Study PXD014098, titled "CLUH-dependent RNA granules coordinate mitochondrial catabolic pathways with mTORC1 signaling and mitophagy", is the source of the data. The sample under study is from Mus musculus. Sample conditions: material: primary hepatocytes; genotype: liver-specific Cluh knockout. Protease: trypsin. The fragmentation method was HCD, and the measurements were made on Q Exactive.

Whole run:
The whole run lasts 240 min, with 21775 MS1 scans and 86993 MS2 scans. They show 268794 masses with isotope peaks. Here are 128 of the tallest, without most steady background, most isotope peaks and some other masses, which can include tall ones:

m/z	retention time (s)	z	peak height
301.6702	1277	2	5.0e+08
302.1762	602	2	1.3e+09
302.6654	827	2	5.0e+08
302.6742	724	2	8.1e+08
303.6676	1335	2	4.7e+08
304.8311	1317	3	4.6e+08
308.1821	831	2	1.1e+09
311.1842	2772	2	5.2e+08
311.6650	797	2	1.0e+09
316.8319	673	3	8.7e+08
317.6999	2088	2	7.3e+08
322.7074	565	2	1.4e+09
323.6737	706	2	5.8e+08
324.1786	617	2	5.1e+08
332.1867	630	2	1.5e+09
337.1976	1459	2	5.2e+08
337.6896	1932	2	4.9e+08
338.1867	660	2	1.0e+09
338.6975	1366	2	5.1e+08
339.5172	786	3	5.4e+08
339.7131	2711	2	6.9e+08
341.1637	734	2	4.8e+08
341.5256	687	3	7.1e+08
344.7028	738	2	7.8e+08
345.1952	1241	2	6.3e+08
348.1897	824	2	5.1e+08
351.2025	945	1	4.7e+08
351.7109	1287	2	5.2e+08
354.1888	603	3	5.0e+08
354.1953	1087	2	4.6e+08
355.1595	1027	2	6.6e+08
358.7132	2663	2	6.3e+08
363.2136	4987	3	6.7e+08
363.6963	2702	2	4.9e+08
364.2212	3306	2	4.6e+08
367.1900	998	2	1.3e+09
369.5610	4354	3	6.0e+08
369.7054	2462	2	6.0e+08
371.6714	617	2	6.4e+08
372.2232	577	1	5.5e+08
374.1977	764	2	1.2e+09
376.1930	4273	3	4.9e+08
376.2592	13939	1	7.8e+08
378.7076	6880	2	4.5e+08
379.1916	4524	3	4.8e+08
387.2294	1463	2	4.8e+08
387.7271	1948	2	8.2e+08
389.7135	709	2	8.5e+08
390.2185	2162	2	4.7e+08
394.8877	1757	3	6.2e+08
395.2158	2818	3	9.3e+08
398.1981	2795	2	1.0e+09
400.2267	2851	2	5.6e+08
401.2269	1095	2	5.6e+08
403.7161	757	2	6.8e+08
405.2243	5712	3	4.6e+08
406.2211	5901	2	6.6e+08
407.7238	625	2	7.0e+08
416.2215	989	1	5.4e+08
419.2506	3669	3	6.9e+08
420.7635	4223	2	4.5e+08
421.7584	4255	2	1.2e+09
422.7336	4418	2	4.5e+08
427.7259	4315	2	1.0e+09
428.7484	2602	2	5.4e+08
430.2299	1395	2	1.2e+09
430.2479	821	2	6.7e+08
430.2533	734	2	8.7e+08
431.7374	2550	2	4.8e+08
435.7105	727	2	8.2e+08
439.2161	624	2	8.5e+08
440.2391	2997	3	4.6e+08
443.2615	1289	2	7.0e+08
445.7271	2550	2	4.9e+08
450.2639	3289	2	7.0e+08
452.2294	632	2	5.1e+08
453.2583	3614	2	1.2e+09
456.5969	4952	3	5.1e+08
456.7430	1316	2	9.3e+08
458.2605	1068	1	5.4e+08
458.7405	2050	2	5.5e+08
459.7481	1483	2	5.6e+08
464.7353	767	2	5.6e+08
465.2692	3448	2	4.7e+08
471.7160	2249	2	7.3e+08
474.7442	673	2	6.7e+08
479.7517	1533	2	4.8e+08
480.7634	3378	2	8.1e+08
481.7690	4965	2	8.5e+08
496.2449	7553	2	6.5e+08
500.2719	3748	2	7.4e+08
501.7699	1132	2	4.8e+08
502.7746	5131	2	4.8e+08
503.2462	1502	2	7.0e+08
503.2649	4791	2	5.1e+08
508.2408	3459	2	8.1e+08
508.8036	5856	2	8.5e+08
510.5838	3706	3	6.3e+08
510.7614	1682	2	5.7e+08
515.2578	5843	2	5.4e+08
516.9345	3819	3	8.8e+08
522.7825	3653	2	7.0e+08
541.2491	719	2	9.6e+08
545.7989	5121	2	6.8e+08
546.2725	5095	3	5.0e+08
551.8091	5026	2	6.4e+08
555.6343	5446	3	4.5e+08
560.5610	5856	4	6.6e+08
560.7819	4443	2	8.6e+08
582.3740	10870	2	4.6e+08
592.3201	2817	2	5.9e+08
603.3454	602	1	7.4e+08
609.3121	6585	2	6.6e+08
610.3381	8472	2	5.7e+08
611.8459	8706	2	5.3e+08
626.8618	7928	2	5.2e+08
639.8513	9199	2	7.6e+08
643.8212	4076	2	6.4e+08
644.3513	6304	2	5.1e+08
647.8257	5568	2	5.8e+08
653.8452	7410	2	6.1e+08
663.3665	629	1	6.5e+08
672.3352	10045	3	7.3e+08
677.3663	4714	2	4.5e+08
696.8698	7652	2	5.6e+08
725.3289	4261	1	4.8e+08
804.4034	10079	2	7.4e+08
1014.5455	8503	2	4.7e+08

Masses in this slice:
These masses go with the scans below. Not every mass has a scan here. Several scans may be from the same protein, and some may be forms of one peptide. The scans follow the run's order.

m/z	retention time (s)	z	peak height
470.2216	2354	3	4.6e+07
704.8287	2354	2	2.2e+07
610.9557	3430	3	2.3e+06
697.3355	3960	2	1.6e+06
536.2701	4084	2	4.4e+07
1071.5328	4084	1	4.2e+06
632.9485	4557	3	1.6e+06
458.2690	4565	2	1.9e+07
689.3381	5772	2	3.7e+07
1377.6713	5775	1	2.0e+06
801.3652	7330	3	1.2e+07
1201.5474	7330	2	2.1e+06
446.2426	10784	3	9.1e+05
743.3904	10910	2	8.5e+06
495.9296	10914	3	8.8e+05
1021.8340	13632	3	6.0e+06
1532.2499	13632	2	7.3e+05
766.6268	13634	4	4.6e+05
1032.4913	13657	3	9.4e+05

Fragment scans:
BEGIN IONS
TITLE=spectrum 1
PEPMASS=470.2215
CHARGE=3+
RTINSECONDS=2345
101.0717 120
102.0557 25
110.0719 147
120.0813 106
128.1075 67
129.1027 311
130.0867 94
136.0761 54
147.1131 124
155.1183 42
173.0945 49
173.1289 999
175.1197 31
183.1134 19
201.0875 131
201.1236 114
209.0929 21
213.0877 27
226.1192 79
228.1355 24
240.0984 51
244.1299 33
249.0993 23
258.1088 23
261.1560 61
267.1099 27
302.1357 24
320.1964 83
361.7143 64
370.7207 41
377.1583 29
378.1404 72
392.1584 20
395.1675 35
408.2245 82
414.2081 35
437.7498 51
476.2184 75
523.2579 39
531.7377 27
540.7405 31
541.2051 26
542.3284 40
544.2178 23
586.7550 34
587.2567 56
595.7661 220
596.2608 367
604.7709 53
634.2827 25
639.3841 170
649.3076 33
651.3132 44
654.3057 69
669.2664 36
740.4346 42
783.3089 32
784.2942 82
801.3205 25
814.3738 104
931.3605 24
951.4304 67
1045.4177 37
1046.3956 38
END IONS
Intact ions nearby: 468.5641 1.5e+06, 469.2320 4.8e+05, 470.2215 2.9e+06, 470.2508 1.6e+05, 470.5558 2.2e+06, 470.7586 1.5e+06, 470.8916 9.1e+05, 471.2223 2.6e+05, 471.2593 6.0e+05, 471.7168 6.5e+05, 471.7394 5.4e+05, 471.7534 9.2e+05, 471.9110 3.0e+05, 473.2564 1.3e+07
Sequence: TVQEHYQDFNK - 0.99
Protein: Cytochrome P450 1A2 (Cyp1a2, P00186)
Ion assignments: 147.1131 is y1; 261.1560 is y2; 408.2245 is y3; 651.3132 is y5; 814.3738 is y6; 951.4304 is y7; 476.2184 is y7²⁺; 540.7405 is y8²⁺; 604.7709 is y9²⁺; 654.3057 is y10²⁺; 201.1236 is b2; 129.1027 is y1-H2O; 130.0867 is y1-NH3; 244.1299 is y2-NH3; 634.2827 is y5-NH3; 531.7377 is y8-H2O²⁺; 595.7661 is y9-H2O²⁺; 596.2608 is y9-NH3²⁺; 183.1134 is b2-H2O; 173.1289 is a2; 228.1355 is VQ internal; 240.0984 is QE-H2O internal; 249.0993 is EH-H2O internal; 258.1088 is QE internal; 267.1099 is EH internal; 377.1583 is QEH-H2O internal; 395.1675 is QEH internal; 544.2178 is HYQD internal; 101.0717 is immonium Q; 102.0557 is immonium E; 110.0719 is immonium H; 120.0813 is immonium F; 136.0761 is immonium Y

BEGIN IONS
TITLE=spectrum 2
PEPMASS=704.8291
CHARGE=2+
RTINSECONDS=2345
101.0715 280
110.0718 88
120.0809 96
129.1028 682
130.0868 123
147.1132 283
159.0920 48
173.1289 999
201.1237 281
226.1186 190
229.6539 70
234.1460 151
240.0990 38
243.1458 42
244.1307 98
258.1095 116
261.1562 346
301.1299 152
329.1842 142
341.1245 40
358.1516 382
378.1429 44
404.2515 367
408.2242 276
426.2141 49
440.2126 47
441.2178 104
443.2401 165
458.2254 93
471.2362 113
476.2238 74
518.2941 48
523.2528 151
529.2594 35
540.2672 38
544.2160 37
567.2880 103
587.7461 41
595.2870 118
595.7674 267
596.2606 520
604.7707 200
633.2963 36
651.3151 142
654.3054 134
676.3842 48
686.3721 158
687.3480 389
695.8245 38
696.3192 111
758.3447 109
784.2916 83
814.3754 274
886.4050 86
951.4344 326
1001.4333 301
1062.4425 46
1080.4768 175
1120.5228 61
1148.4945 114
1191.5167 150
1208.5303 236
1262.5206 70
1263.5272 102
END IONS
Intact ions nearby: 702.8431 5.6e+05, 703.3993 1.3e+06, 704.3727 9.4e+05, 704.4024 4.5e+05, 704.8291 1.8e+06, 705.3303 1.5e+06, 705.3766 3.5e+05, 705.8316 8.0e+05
Same neutral mass as scan 1, at another charge and at about the same time. The peaks in common include that scan's y2, y3, y5, y6, y7, y7²⁺, y9²⁺ and y10²⁺.
Sequence: TVQEHYQDFNK - 0.99
Protein: Cytochrome P450 1A2 (Cyp1a2, P00186)
Ion assignments: 147.1132 is y1; 261.1562 is y2; 408.2242 is y3; 523.2528 is y4; 651.3151 is y5; 814.3754 is y6; 951.4344 is y7; 476.2238 is y7²⁺; 1080.4768 is y8; 1208.5303 is y9; 604.7707 is y9²⁺; 654.3054 is y10²⁺; 201.1237 is b2; 329.1842 is b3; 458.2254 is b4; 595.2870 is b5; 758.3447 is b6; 886.4050 is b7; 1001.4333 is b8; 1148.4945 is b9; 129.1028 is y1-H2O; 130.0868 is y1-NH3; 243.1458 is y2-H2O; 244.1307 is y2-NH3; 633.2963 is y5-H2O; 1191.5167 is y9-NH3; 595.7674 is y9-H2O²⁺; 596.2606 is y9-NH3²⁺; 440.2126 is b4-H2O; 173.1289 is a2; 567.2880 is a5; 695.8245 is precursor-H2O²⁺; 696.3192 is precursor-NH3²⁺; 240.0990 is QE-H2O internal; 258.1095 is QE internal; 301.1299 is HY internal; 544.2160 is HYQD internal; 101.0715 is immonium Q; 110.0718 is immonium H; 120.0809 is immonium F

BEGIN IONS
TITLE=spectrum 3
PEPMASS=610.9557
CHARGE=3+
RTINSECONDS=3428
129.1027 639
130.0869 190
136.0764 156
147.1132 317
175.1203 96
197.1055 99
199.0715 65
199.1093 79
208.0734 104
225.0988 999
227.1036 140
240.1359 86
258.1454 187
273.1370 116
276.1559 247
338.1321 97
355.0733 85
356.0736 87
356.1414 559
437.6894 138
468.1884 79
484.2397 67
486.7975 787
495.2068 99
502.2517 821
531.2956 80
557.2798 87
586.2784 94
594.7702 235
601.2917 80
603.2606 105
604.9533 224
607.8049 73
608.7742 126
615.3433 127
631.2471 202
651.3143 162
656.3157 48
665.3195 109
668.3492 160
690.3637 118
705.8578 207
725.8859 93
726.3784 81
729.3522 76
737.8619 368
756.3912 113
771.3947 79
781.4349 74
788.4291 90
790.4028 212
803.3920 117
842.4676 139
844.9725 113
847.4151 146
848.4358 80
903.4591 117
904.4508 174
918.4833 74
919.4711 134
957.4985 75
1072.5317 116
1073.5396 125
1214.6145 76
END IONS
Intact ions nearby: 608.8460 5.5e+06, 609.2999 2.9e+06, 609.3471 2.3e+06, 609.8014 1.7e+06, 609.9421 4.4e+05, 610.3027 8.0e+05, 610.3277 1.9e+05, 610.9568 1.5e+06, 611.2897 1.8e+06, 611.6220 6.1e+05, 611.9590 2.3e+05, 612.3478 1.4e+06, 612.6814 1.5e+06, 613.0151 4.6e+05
Sequence: HSENYKDN(deam)GGLIPEEK - 0.99
Protein: Cytochrome P450 1A2 (Cyp1a2, P00186)
Ion assignments: 147.1132 is y1; 276.1559 is y2; 502.2517 is y4; 615.3433 is y5; 842.4676 is y8; 957.4985 is y9; 1072.5317 is y10; 847.4151 is y15²⁺; 225.0988 is b2; 468.1884 is b4; 631.2471 is b5; 437.6894 is b7²⁺; 495.2068 is b8²⁺; 608.7742 is b11²⁺; 665.3195 is b12²⁺; 129.1027 is y1-H2O; 130.0869 is y1-NH3; 258.1454 is y2-H2O; 484.2397 is y4-H2O; 656.3157 is b12-H2O²⁺; 197.1055 is a2; 603.2606 is a5; 604.9533 is precursor-H2O³⁺; 199.1093 is PE-CO internal; 227.1036 is PE internal; 136.0764 is immonium Y; 1073.5396 is y10+i

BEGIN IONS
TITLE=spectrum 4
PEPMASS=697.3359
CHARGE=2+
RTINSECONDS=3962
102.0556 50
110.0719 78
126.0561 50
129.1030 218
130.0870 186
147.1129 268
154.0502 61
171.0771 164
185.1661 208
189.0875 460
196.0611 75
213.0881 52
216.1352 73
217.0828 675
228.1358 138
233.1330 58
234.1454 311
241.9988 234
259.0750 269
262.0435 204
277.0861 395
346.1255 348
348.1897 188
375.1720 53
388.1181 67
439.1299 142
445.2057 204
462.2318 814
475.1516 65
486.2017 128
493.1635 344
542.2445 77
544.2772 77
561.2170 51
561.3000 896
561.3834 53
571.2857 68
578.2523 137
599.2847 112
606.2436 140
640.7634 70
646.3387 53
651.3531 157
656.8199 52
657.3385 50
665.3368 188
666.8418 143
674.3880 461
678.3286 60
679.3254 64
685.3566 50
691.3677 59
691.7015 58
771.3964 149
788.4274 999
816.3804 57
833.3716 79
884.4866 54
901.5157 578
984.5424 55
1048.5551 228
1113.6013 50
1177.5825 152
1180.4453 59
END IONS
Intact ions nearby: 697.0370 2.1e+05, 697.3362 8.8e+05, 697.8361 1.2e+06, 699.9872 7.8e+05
Sequence: SEEM(ox)LNIVNNSK - 0.99
Protein: Cytochrome P450 1A2 (Cyp1a2, P00186)
Ion assignments: 147.1129 is y1; 234.1454 is y2; 348.1897 is y3; 462.2318 is y4; 561.3000 is y5; 674.3880 is y6; 788.4274 is y7; 901.5157 is y8; 1048.5551 is y9; 1177.5825 is y10; 217.0828 is b2; 346.1255 is b3; 493.1635 is b4; 606.2436 is b5; 833.3716 is b7; 129.1030 is y1-H2O; 130.0870 is y1-NH3; 216.1352 is y2-H2O; 445.2057 is y4-NH3; 544.2772 is y5-NH3; 771.3964 is y7-NH3; 884.4866 is y8-NH3; 475.1516 is b4-H2O; 542.2445 is b5-CH4SO; 189.0875 is a2; 578.2523 is a5; 665.3368 is precursor-CH4SO²⁺; 228.1358 is LN internal; 259.0750 is EM(ox)-H2O internal; 277.0861 is EM(ox) internal; 375.1720 is M(ox)LN internal; 102.0556 is immonium E

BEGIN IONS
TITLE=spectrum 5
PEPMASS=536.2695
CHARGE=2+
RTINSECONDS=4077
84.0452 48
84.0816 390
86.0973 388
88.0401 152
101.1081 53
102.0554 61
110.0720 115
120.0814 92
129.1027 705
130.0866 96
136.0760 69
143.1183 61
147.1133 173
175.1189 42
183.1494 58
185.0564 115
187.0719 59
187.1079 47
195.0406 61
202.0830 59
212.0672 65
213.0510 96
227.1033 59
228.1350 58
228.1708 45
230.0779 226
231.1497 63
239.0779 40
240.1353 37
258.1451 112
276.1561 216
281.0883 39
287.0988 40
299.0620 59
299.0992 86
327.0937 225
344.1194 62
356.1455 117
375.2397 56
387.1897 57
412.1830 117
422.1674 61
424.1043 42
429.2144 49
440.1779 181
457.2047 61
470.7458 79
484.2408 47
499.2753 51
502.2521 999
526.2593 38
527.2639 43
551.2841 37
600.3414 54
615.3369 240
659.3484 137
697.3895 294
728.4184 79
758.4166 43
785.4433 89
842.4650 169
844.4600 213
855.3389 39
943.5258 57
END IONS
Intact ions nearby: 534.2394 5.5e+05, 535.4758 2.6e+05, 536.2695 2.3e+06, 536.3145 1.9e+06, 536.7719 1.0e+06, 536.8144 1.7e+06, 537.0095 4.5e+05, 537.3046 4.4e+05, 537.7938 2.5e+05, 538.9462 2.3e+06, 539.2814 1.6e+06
Relative to scan 3, the neutral mass is about 759.32 Da lighter. Shared peaks include that scan's y1, y2, y4, y5 and y8.
Sequence: DNGGLIPEEK - 0.99
Protein: Cytochrome P450 1A2 (Cyp1a2, P00186)
Ion assignments: 147.1133 is y1; 276.1561 is y2; 502.2521 is y4; 615.3369 is y5; 728.4184 is y6; 785.4433 is y7; 842.4650 is y8; 230.0779 is b2; 287.0988 is b3; 344.1194 is b4; 457.2047 is b5; 129.1027 is y1-H2O; 130.0866 is y1-NH3; 258.1451 is y2-H2O; 387.1897 is y3-H2O; 484.2408 is y4-H2O; 212.0672 is b2-H2O; 213.0510 is b2-NH3; 327.0937 is b4-NH3; 440.1779 is b5-NH3; 88.0401 is a1; 202.0830 is a2; 527.2639 is precursor-H2O²⁺; 227.1033 is PE internal; 228.1350 is GGL internal; 356.1455 is PEE internal; 84.0452 is immonium E-H2O; 84.0816 is immonium K-NH3; 86.0973 is immonium L/I; 101.1081 is immonium K; 102.0554 is immonium E

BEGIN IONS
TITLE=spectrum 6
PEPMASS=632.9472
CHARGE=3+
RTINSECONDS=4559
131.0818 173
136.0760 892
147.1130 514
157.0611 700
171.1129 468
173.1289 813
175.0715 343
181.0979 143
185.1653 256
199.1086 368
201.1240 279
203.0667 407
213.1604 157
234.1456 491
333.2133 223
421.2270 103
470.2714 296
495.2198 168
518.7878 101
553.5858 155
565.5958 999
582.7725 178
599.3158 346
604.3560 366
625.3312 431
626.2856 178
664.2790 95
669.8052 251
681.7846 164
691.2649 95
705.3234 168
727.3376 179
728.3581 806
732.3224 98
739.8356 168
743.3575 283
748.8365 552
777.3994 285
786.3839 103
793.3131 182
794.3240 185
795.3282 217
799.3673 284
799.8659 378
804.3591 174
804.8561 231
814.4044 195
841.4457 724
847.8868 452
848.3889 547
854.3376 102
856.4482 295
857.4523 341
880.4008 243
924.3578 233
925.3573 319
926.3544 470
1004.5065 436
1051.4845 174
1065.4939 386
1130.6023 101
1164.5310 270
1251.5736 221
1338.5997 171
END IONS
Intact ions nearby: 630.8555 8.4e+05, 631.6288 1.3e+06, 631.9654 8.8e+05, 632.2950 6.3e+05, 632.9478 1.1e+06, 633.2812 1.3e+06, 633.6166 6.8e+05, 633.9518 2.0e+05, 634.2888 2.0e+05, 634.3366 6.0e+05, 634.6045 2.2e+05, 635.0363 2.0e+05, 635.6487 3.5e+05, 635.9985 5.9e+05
Sequence: SDPTSASSC(cam)YLEEHVSK - 0.99
Protein: Cytochrome P450 1A2 (Cyp1a2, P00186) (or a close relative)
Ion assignments: 147.1130 is y1; 234.1456 is y2; 333.2133 is y3; 470.2714 is y4; 599.3158 is y5; 728.3581 is y6; 841.4457 is y7; 421.2270 is y7²⁺; 1004.5065 is y8; 1164.5310 is y9; 582.7725 is y9²⁺; 1251.5736 is y10; 626.2856 is y10²⁺; 1338.5997 is y11; 669.8052 is y11²⁺; 705.3234 is y12²⁺; 748.8365 is y13²⁺; 799.3673 is y14²⁺; 847.8868 is y15²⁺; 565.5958 is y15³⁺; 203.0667 is b2; 739.8356 is y13-H2O²⁺; 175.0715 is a2; 171.1129 is PT-CO internal; 181.0979 is PT-H2O internal; 199.1086 is PT internal; 495.2198 is EEHV internal; 136.0760 is immonium Y; 799.8659 is y14²⁺+i; 848.3889 is y15²⁺+i

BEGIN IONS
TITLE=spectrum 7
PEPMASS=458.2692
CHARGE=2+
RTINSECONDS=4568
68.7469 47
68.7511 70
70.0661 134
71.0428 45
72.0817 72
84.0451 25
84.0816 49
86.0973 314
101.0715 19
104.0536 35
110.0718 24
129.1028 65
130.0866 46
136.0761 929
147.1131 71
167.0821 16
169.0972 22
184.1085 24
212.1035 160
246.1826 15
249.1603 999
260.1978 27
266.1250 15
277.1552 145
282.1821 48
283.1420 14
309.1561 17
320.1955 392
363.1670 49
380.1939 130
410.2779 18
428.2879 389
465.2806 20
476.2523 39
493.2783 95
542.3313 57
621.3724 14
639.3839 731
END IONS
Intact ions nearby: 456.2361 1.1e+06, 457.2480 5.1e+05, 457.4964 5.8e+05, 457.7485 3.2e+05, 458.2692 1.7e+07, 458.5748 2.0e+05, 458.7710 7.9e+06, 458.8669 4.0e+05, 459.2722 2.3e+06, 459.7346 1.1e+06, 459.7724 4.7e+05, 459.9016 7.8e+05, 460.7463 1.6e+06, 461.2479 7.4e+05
Sequence: YLPNPALK - 0.99
Protein: Cytochrome P450 1A2 (Cyp1a2, P00186)
Ion assignments: 147.1131 is y1; 260.1978 is y2; 428.2879 is y4; 542.3313 is y5; 639.3839 is y6; 320.1955 is y6²⁺; 277.1552 is b2; 129.1028 is y1-H2O; 130.0866 is y1-NH3; 410.2779 is y4-H2O; 249.1603 is a2; 169.0972 is PA internal; 184.1085 is PN-CO internal; 212.1035 is PN internal; 282.1821 is PAL internal; 283.1420 is NPA internal; 309.1561 is PNP internal; 380.1939 is PNPA internal; 493.2783 is PNPAL internal; 70.0661 is immonium P; 84.0816 is immonium K-NH3; 86.0973 is immonium L/I; 136.0761 is immonium Y

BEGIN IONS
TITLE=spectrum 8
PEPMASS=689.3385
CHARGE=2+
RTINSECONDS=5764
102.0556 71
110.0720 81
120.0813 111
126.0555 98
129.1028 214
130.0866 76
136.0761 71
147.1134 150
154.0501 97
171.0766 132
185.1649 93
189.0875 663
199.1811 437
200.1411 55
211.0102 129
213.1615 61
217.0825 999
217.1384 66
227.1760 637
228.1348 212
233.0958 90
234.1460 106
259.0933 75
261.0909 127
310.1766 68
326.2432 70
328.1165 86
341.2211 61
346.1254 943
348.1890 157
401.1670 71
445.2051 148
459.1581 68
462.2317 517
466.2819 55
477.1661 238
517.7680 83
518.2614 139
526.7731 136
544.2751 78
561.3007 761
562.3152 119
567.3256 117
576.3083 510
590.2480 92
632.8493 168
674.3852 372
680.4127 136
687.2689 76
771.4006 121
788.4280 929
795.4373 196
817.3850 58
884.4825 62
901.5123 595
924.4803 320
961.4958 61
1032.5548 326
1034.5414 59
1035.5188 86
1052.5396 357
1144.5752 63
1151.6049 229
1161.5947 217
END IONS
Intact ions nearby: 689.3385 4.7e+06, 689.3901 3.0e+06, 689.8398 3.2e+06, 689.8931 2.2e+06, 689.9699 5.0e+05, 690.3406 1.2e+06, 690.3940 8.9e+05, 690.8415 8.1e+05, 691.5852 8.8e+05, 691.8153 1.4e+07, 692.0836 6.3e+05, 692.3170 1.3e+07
Compared with scan 4, this peptide measures about 15.99 Da lighter. Shared peaks include that scan's y1, y2, y3, y4, y5, y6, y7 and y8. Moved by the same mass: scan 4's b4 to 477.1661, b5 to 590.2480, b7 to 817.3850, y9 to 1032.5548, y10 to 1161.5947.
Sequence: SEEMLNIVNNSK - 0.99
Protein: Cytochrome P450 1A2 (Cyp1a2, P00186)
Ion assignments: 147.1134 is y1; 234.1460 is y2; 348.1890 is y3; 462.2317 is y4; 561.3007 is y5; 674.3852 is y6; 788.4280 is y7; 901.5123 is y8; 1032.5548 is y9; 1161.5947 is y10; 217.0825 is b2; 346.1254 is b3; 477.1661 is b4; 590.2480 is b5; 817.3850 is b7; 129.1028 is y1-H2O; 130.0866 is y1-NH3; 445.2051 is y4-NH3; 544.2751 is y5-NH3; 771.4006 is y7-NH3; 884.4825 is y8-NH3; 1144.5752 is y10-NH3; 328.1165 is b3-H2O; 459.1581 is b4-H2O; 687.2689 is b6-NH3; 189.0875 is a2; 185.1649 is IV-CO internal; 200.1411 is LN-CO internal; 213.1615 is IV internal; 228.1348 is LN internal; 233.0958 is EM-CO internal; 259.0933 is EE internal; 261.0909 is EM internal; 341.2211 is LNI internal; 102.0556 is immonium E

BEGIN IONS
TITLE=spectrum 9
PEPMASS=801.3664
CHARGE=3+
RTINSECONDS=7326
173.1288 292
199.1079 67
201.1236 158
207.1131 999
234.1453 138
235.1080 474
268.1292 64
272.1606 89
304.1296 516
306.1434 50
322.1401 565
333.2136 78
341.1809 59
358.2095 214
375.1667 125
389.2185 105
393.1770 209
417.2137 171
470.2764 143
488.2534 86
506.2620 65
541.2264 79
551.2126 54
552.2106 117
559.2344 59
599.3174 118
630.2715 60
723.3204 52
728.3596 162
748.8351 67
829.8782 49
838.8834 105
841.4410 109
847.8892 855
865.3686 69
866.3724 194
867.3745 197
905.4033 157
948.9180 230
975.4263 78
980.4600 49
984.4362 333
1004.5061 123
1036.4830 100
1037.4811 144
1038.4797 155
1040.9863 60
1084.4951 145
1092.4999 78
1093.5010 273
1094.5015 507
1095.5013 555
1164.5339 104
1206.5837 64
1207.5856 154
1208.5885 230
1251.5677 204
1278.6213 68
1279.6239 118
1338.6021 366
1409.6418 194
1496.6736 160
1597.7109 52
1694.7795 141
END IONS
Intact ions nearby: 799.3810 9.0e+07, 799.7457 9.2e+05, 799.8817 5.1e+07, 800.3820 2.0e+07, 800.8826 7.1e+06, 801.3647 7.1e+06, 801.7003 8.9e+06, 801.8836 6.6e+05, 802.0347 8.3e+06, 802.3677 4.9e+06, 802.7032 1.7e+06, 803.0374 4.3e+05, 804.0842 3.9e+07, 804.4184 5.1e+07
Compared with scan 6, this peptide measures about 505.26 Da heavier. Shared peaks include that scan's y6, y7, y8, y9, y10, y11, y13²⁺ and y15²⁺.
Sequence: SFSIASDPTSASSC(cam)YLEEHVSK - 0.99
Protein: Cytochrome P450 1A2 (Cyp1a2, P00186) (or a close relative)
Ion assignments: 234.1453 is y2; 333.2136 is y3; 470.2764 is y4; 599.3174 is y5; 728.3596 is y6; 841.4410 is y7; 1004.5061 is y8; 1164.5339 is y9; 1251.5677 is y10; 1338.6021 is y11; 1409.6418 is y12; 1496.6736 is y13; 748.8351 is y13²⁺; 1597.7109 is y14; 1694.7795 is y15; 847.8892 is y15²⁺; 905.4033 is y16²⁺; 948.9180 is y17²⁺; 984.4362 is y18²⁺; 1040.9863 is y19²⁺; 1084.4951 is y20²⁺; 235.1080 is b2; 322.1401 is b3; 506.2620 is b5; 838.8834 is y15-H2O²⁺; 304.1296 is b3-H2O; 417.2137 is b4-H2O; 488.2534 is b5-H2O; 207.1131 is a2; 173.1288 is SI-CO internal; 199.1079 is PT internal; 201.1236 is SI internal; 272.1606 is SIA internal

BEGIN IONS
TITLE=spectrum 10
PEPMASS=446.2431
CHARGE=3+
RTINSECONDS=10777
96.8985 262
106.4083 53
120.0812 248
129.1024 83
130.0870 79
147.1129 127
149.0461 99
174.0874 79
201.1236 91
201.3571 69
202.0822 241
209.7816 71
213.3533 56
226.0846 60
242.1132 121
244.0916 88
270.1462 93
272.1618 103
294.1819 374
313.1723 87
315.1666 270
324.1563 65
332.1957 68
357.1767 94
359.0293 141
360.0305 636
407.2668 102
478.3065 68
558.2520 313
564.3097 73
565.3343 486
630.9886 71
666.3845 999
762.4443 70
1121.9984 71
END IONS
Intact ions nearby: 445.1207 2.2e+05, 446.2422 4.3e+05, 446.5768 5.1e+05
Sequence: NSIQDITSALFK - 0.99
Protein: Cytochrome P450 1A2 (Cyp1a2, P00186)
Ion assignments: 147.1129 is y1; 294.1819 is y2; 407.2668 is y3; 478.3065 is y4; 565.3343 is y5; 666.3845 is y6; 202.0822 is b2; 315.1666 is b3; 558.2520 is b5; 129.1024 is y1-H2O; 130.0870 is y1-NH3; 762.4443 is y7-NH3; 174.0874 is a2; 201.1236 is SI internal; 244.0916 is QD internal; 272.1618 is SAL internal; 332.1957 is ALF internal; 357.1767 is IQD internal; 120.0812 is immonium F

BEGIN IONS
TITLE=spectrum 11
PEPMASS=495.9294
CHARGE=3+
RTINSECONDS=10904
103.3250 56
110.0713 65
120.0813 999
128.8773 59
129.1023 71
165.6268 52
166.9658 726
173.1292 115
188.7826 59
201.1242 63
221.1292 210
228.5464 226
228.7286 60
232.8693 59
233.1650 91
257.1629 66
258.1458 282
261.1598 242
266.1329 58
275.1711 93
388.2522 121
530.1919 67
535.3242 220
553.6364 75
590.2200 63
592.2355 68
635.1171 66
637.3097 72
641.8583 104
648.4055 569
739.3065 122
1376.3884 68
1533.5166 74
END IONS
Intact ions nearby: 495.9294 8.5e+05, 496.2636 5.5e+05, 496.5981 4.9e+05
Sequence: TFNDNFVLFLQK - 0.99
Protein: Cytochrome P450 1A2 (Cyp1a2, P00186)
Ion assignments: 275.1711 is y2; 388.2522 is y3; 535.3242 is y4; 648.4055 is y5; 592.2355 is b5; 739.3065 is b6; 129.1023 is y1-H2O; 257.1629 is y2-H2O; 258.1458 is y2-NH3; 221.1292 is a2; 233.1650 is LF-CO internal; 261.1598 is LF internal; 120.0813 is immonium F

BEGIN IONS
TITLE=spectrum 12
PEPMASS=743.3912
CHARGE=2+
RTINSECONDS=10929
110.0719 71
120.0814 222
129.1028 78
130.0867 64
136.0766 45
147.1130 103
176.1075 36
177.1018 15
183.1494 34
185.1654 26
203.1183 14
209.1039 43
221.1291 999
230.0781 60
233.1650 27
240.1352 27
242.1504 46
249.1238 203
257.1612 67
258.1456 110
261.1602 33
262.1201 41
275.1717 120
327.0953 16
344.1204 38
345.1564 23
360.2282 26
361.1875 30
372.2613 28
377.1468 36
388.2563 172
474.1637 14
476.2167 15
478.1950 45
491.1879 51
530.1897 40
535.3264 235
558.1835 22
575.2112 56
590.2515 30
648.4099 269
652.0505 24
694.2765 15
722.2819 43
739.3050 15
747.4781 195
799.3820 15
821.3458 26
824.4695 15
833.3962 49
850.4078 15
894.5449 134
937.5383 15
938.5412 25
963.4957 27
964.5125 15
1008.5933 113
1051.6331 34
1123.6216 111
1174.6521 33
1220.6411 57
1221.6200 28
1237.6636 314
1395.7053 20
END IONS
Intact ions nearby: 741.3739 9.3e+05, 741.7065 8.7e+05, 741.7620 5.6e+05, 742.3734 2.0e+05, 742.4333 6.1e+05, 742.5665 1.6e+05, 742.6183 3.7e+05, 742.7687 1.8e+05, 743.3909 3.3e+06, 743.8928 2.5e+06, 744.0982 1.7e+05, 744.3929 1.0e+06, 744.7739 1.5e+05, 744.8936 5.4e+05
Same neutral mass as scan 11, at another charge and at about the same time. The peaks in common include that scan's b6, y2, y3, y4 and y5.
Sequence: TFNDNFVLFLQK - 0.99
Protein: Cytochrome P450 1A2 (Cyp1a2, P00186)
Ion assignments: 147.1130 is y1; 275.1717 is y2; 388.2563 is y3; 535.3264 is y4; 648.4099 is y5; 747.4781 is y6; 894.5449 is y7; 1008.5933 is y8; 1123.6216 is y9; 1237.6636 is y10; 249.1238 is b2; 478.1950 is b4; 739.3050 is b6; 129.1028 is y1-H2O; 130.0867 is y1-NH3; 257.1612 is y2-H2O; 258.1456 is y2-NH3; 1220.6411 is y10-NH3; 345.1564 is b3-H2O; 575.2112 is b5-NH3; 722.2819 is b6-NH3; 821.3458 is b7-NH3; 221.1291 is a2; 230.0781 is ND internal; 233.1650 is LF-CO internal; 242.1504 is LQ internal; 261.1602 is LF internal; 262.1201 is FN internal; 344.1204 is NDN internal; 360.2282 is FVL internal; 361.1875 is NFV internal; 377.1468 is FND internal; 476.2167 is DNFV internal; 491.1879 is FNDN internal; 120.0814 is immonium F

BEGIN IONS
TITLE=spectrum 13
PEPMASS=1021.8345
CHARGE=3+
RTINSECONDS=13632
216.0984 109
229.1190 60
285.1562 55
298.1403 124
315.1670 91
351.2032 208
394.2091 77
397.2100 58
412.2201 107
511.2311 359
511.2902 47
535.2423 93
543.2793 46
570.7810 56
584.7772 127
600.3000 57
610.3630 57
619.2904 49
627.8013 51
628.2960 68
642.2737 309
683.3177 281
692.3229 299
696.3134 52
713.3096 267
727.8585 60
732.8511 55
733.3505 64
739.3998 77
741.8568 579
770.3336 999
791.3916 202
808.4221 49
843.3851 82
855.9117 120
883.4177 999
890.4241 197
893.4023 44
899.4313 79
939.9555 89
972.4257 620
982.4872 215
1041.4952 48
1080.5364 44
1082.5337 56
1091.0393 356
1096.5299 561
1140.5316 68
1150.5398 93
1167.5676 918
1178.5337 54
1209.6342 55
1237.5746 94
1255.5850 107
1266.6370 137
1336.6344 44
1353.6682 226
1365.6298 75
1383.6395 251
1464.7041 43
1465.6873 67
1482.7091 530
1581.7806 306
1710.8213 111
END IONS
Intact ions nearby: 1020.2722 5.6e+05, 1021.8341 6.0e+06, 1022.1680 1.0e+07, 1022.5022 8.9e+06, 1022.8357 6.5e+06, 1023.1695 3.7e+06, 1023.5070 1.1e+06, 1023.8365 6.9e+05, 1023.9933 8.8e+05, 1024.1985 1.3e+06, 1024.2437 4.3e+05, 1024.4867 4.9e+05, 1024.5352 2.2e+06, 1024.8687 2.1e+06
Sequence: AMAEVGHFEPVSQVVESVANVIGAMC(cam)FGK - 0.99
Protein: Cytochrome P450 1A2 (Cyp1a2, P00186)
Ion assignments: 351.2032 is y3; 511.2311 is y4; 642.2737 is y5; 713.3096 is y6; 770.3336 is y7; 883.4177 is y8; 982.4872 is y9; 1096.5299 is y10; 1167.5676 is y11; 1266.6370 is y12; 1353.6682 is y13; 696.3134 is b7; 843.3851 is b8; 972.4257 is b9; 535.2423 is b10²⁺; 584.7772 is b11²⁺; 1255.5850 is b12; 628.2960 is b12²⁺; 1383.6395 is b13; 692.3229 is b13²⁺; 1482.7091 is b14; 741.8568 is b14²⁺; 1581.7806 is b15; 791.3916 is b15²⁺; 1710.8213 is b16; 855.9117 is b16²⁺; 899.4313 is b17²⁺; 1041.4952 is b20²⁺; 1091.0393 is b21²⁺; 1336.6344 is y13-NH3; 1150.5398 is b11-H2O; 1237.5746 is b12-H2O; 619.2904 is b12-H2O²⁺; 1365.6298 is b13-H2O; 683.3177 is b13-H2O²⁺; 1464.7041 is b14-H2O; 1465.6873 is b14-NH3; 732.8511 is b14-H2O²⁺; 733.3505 is b14-NH3²⁺; 890.4241 is b17-H2O²⁺; 939.9555 is b18-H2O²⁺; 1082.5337 is b21-NH3²⁺; 216.0984 is SQ internal; 229.1190 is EV internal; 285.1562 is VAN internal; 315.1670 is VSQ internal; 412.2201 is PVSQ internal; 511.2902 is PVSQV internal

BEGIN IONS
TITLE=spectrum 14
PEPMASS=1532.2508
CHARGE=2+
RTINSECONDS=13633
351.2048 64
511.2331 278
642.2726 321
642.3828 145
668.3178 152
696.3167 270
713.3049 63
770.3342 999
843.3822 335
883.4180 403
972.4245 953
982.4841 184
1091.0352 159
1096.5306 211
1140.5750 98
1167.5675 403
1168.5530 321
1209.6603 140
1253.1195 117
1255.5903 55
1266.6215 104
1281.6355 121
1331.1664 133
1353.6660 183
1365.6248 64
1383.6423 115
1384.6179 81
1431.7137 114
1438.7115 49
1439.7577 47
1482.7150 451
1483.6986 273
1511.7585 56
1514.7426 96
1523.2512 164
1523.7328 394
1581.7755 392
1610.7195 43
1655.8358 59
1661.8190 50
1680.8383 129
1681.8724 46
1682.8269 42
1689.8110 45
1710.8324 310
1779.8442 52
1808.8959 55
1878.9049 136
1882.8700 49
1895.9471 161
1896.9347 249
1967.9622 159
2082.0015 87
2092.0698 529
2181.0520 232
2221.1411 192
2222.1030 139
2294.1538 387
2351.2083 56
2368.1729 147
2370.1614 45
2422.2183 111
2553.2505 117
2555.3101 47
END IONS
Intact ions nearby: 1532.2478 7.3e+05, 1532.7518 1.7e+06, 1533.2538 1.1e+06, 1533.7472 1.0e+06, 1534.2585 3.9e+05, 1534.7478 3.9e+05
The same neutral mass as scan 13, at another charge and at about the same time. Recurring here: scan 13's y6, y7, y8, y9, y10, y11, y12 and y13.
Sequence: AMAEVGHFEPVSQVVESVANVIGAMC(cam)FGK - 0.90
Protein: Cytochrome P450 1A2 (Cyp1a2, P00186)
Ion assignments: 351.2048 is y3; 511.2331 is y4; 642.2726 is y5; 713.3049 is y6; 770.3342 is y7; 883.4180 is y8; 982.4841 is y9; 1096.5306 is y10; 1167.5675 is y11; 1266.6215 is y12; 1353.6660 is y13; 1680.8383 is y16; 1808.8959 is y17; 1895.9471 is y18; 2092.0698 is y20; 2221.1411 is y21; 2368.1729 is y22; 1253.1195 is y23²⁺; 1281.6355 is y24²⁺; 1331.1664 is y25²⁺; 696.3167 is b7; 843.3822 is b8; 972.4245 is b9; 1168.5530 is b11; 1255.5903 is b12; 1383.6423 is b13; 1482.7150 is b14; 1581.7755 is b15; 1710.8324 is b16; 1896.9347 is b18; 1967.9622 is b19; 2082.0015 is b20; 2181.0520 is b21; 1091.0352 is b21²⁺; 2294.1538 is b22; 2351.2083 is b23; 2422.2183 is b24; 2553.2505 is b25; 1365.6248 is b13-H2O; 1779.8442 is b17-H2O; 1878.9049 is b18-H2O; 668.3178 is a7; 1682.8269 is a16; 1523.2512 is precursor-H2O²⁺; 1523.7328 is precursor-NH3²⁺

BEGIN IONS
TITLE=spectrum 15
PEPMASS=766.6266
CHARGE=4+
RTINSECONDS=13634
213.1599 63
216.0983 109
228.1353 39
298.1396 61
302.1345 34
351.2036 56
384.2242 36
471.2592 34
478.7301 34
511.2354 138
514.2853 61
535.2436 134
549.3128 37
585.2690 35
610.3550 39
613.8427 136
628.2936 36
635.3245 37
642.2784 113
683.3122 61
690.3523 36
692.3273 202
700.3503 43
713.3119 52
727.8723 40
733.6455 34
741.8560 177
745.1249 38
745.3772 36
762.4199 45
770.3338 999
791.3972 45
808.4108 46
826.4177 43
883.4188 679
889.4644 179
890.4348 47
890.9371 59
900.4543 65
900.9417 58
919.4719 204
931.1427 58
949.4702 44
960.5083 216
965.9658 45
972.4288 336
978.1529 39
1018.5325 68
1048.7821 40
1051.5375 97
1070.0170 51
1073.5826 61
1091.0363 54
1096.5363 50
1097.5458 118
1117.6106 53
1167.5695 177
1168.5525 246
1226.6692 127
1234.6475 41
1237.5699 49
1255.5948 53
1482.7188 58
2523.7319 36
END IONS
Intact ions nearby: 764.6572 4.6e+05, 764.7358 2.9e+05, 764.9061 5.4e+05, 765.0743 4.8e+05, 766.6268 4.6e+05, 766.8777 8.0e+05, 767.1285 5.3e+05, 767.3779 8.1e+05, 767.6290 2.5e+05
The same neutral mass as scan 13, in a different charge state and at about the same time. Recurring here: scan 13's y3, y4, y5, y6, y7, y8, y10 and y11.
Sequence: AMAEVGHFEPVSQVVESVANVIGAMC(cam)FGK - 0.99
Protein: Cytochrome P450 1A2 (Cyp1a2, P00186)
Ion assignments: 351.2036 is y3; 511.2354 is y4; 642.2784 is y5; 713.3119 is y6; 770.3338 is y7; 883.4188 is y8; 1096.5363 is y10; 1167.5695 is y11; 972.4288 is b9; 535.2436 is b10²⁺; 1168.5525 is b11; 1255.5948 is b12; 628.2936 is b12²⁺; 692.3273 is b13²⁺; 1482.7188 is b14; 741.8560 is b14²⁺; 791.3972 is b15²⁺; 1091.0363 is b21²⁺; 1237.5699 is b12-H2O; 683.3122 is b13-H2O²⁺; 890.4348 is b17-H2O²⁺; 213.1599 is VI internal; 216.0983 is SQ internal; 228.1353 is QV internal; 384.2242 is VANV internal; 610.3550 is PVSQVV internal; 890.9371 is b17-H2O²⁺+i

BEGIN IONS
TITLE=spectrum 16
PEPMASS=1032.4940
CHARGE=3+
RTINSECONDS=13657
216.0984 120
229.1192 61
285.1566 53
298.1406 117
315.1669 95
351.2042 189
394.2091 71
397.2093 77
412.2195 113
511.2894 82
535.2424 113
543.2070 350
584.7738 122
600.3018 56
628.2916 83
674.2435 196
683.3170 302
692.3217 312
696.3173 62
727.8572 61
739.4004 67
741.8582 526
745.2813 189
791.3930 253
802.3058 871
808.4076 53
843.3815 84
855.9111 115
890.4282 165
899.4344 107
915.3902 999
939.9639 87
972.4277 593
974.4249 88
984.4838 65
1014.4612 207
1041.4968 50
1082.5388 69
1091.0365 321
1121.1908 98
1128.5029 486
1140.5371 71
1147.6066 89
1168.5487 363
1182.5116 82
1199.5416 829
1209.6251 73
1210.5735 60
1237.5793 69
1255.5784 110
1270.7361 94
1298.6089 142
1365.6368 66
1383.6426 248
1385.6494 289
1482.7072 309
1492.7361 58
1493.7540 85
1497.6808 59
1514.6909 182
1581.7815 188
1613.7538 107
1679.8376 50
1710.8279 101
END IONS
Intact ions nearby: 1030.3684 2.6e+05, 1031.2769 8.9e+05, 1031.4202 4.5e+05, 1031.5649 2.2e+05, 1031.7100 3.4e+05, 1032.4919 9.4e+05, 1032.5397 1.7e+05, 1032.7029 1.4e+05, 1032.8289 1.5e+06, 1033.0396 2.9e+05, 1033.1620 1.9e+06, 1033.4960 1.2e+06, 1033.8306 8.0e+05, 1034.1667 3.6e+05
Against scan 14, the neutral mass is about 31.97 Da heavier. The peaks in common include scan 14's b11, b12, b13, b14, b15, b16, b21²⁺ and y3. Shifted by that mass: scan 14's y8 to 915.3902, y9 to 1014.4612, y10 to 1128.5029, y11 to 1199.5416, y12 to 1298.6089.
Sequence: AMAEVGHFEPVSQVVESVANVIGAM(diox)C(cam)FGK - 0.85; else anything else - 0.15
Protein: Cytochrome P450 1A2 (Cyp1a2, P00186)
Ion assignments: 351.2042 is y3; 915.3902 is y8; 1014.4612 is y9; 1128.5029 is y10; 1199.5416 is y11; 1298.6089 is y12; 1385.6494 is y13; 1514.6909 is y14; 1613.7538 is y15; 696.3173 is b7; 843.3815 is b8; 972.4277 is b9; 535.2424 is b10²⁺; 1168.5487 is b11; 584.7738 is b11²⁺; 1255.5784 is b12; 628.2916 is b12²⁺; 1383.6426 is b13; 692.3217 is b13²⁺; 1482.7072 is b14; 741.8582 is b14²⁺; 1581.7815 is b15; 791.3930 is b15²⁺; 1710.8279 is b16; 855.9111 is b16²⁺; 899.4344 is b17²⁺; 984.4838 is b19²⁺; 1041.4968 is b20²⁺; 1091.0365 is b21²⁺; 1182.5116 is y11-NH3; 1497.6808 is y14-NH3; 1237.5793 is b12-H2O; 1365.6368 is b13-H2O; 683.3170 is b13-H2O²⁺; 890.4282 is b17-H2O²⁺; 939.9639 is b18-H2O²⁺; 1082.5388 is b21-NH3²⁺; 216.0984 is SQ internal; 229.1192 is EV internal; 285.1566 is VAN internal; 315.1669 is VSQ internal; 412.2195 is PVSQ internal; 511.2894 is PVSQV internal

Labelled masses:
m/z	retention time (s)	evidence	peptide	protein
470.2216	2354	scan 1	TVQEHYQDFNK	Cyp1a2
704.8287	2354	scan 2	TVQEHYQDFNK	Cyp1a2
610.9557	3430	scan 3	HSENYKDN(deam)GGLIPEEK	Cyp1a2
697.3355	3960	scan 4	SEEM(ox)LNIVNNSK	Cyp1a2
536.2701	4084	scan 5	DNGGLIPEEK	Cyp1a2
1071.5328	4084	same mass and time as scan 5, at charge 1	DNGGLIPEEK	Cyp1a2
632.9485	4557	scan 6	SDPTSASSC(cam)YLEEHVSK	Cyp1a2 (or a close relative)
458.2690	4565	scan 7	YLPNPALK	Cyp1a2
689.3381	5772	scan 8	SEEMLNIVNNSK	Cyp1a2
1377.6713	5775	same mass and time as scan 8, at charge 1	SEEMLNIVNNSK	Cyp1a2
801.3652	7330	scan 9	SFSIASDPTSASSC(cam)YLEEHVSK	Cyp1a2 (or a close relative)
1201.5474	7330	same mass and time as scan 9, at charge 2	SFSIASDPTSASSC(cam)YLEEHVSK	Cyp1a2 (or a close relative)
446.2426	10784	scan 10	NSIQDITSALFK	Cyp1a2
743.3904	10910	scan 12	TFNDNFVLFLQK	Cyp1a2
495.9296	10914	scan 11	TFNDNFVLFLQK	Cyp1a2
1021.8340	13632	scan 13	AMAEVGHFEPVSQVVESVANVIGAMC(cam)FGK	Cyp1a2
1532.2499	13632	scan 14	AMAEVGHFEPVSQVVESVANVIGAMC(cam)FGK	Cyp1a2
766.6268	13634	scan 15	AMAEVGHFEPVSQVVESVANVIGAMC(cam)FGK	Cyp1a2
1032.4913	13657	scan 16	AMAEVGHFEPVSQVVESVANVIGAM(diox)C(cam)FGK	Cyp1a2

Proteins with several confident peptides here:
- Scans 1, 2, 3, 4, 5, 6, 7, 8, 9, 10, 11, 12, 13, 14, 15 and 16: 10 peptides of Cytochrome P450 1A2 (Cyp1a2, P00186). These scans cover residues 145-166, 178-206, 212-223, 243-250 and 254-304 of its 513 residues. 2 of the peptides could also come from a close relative.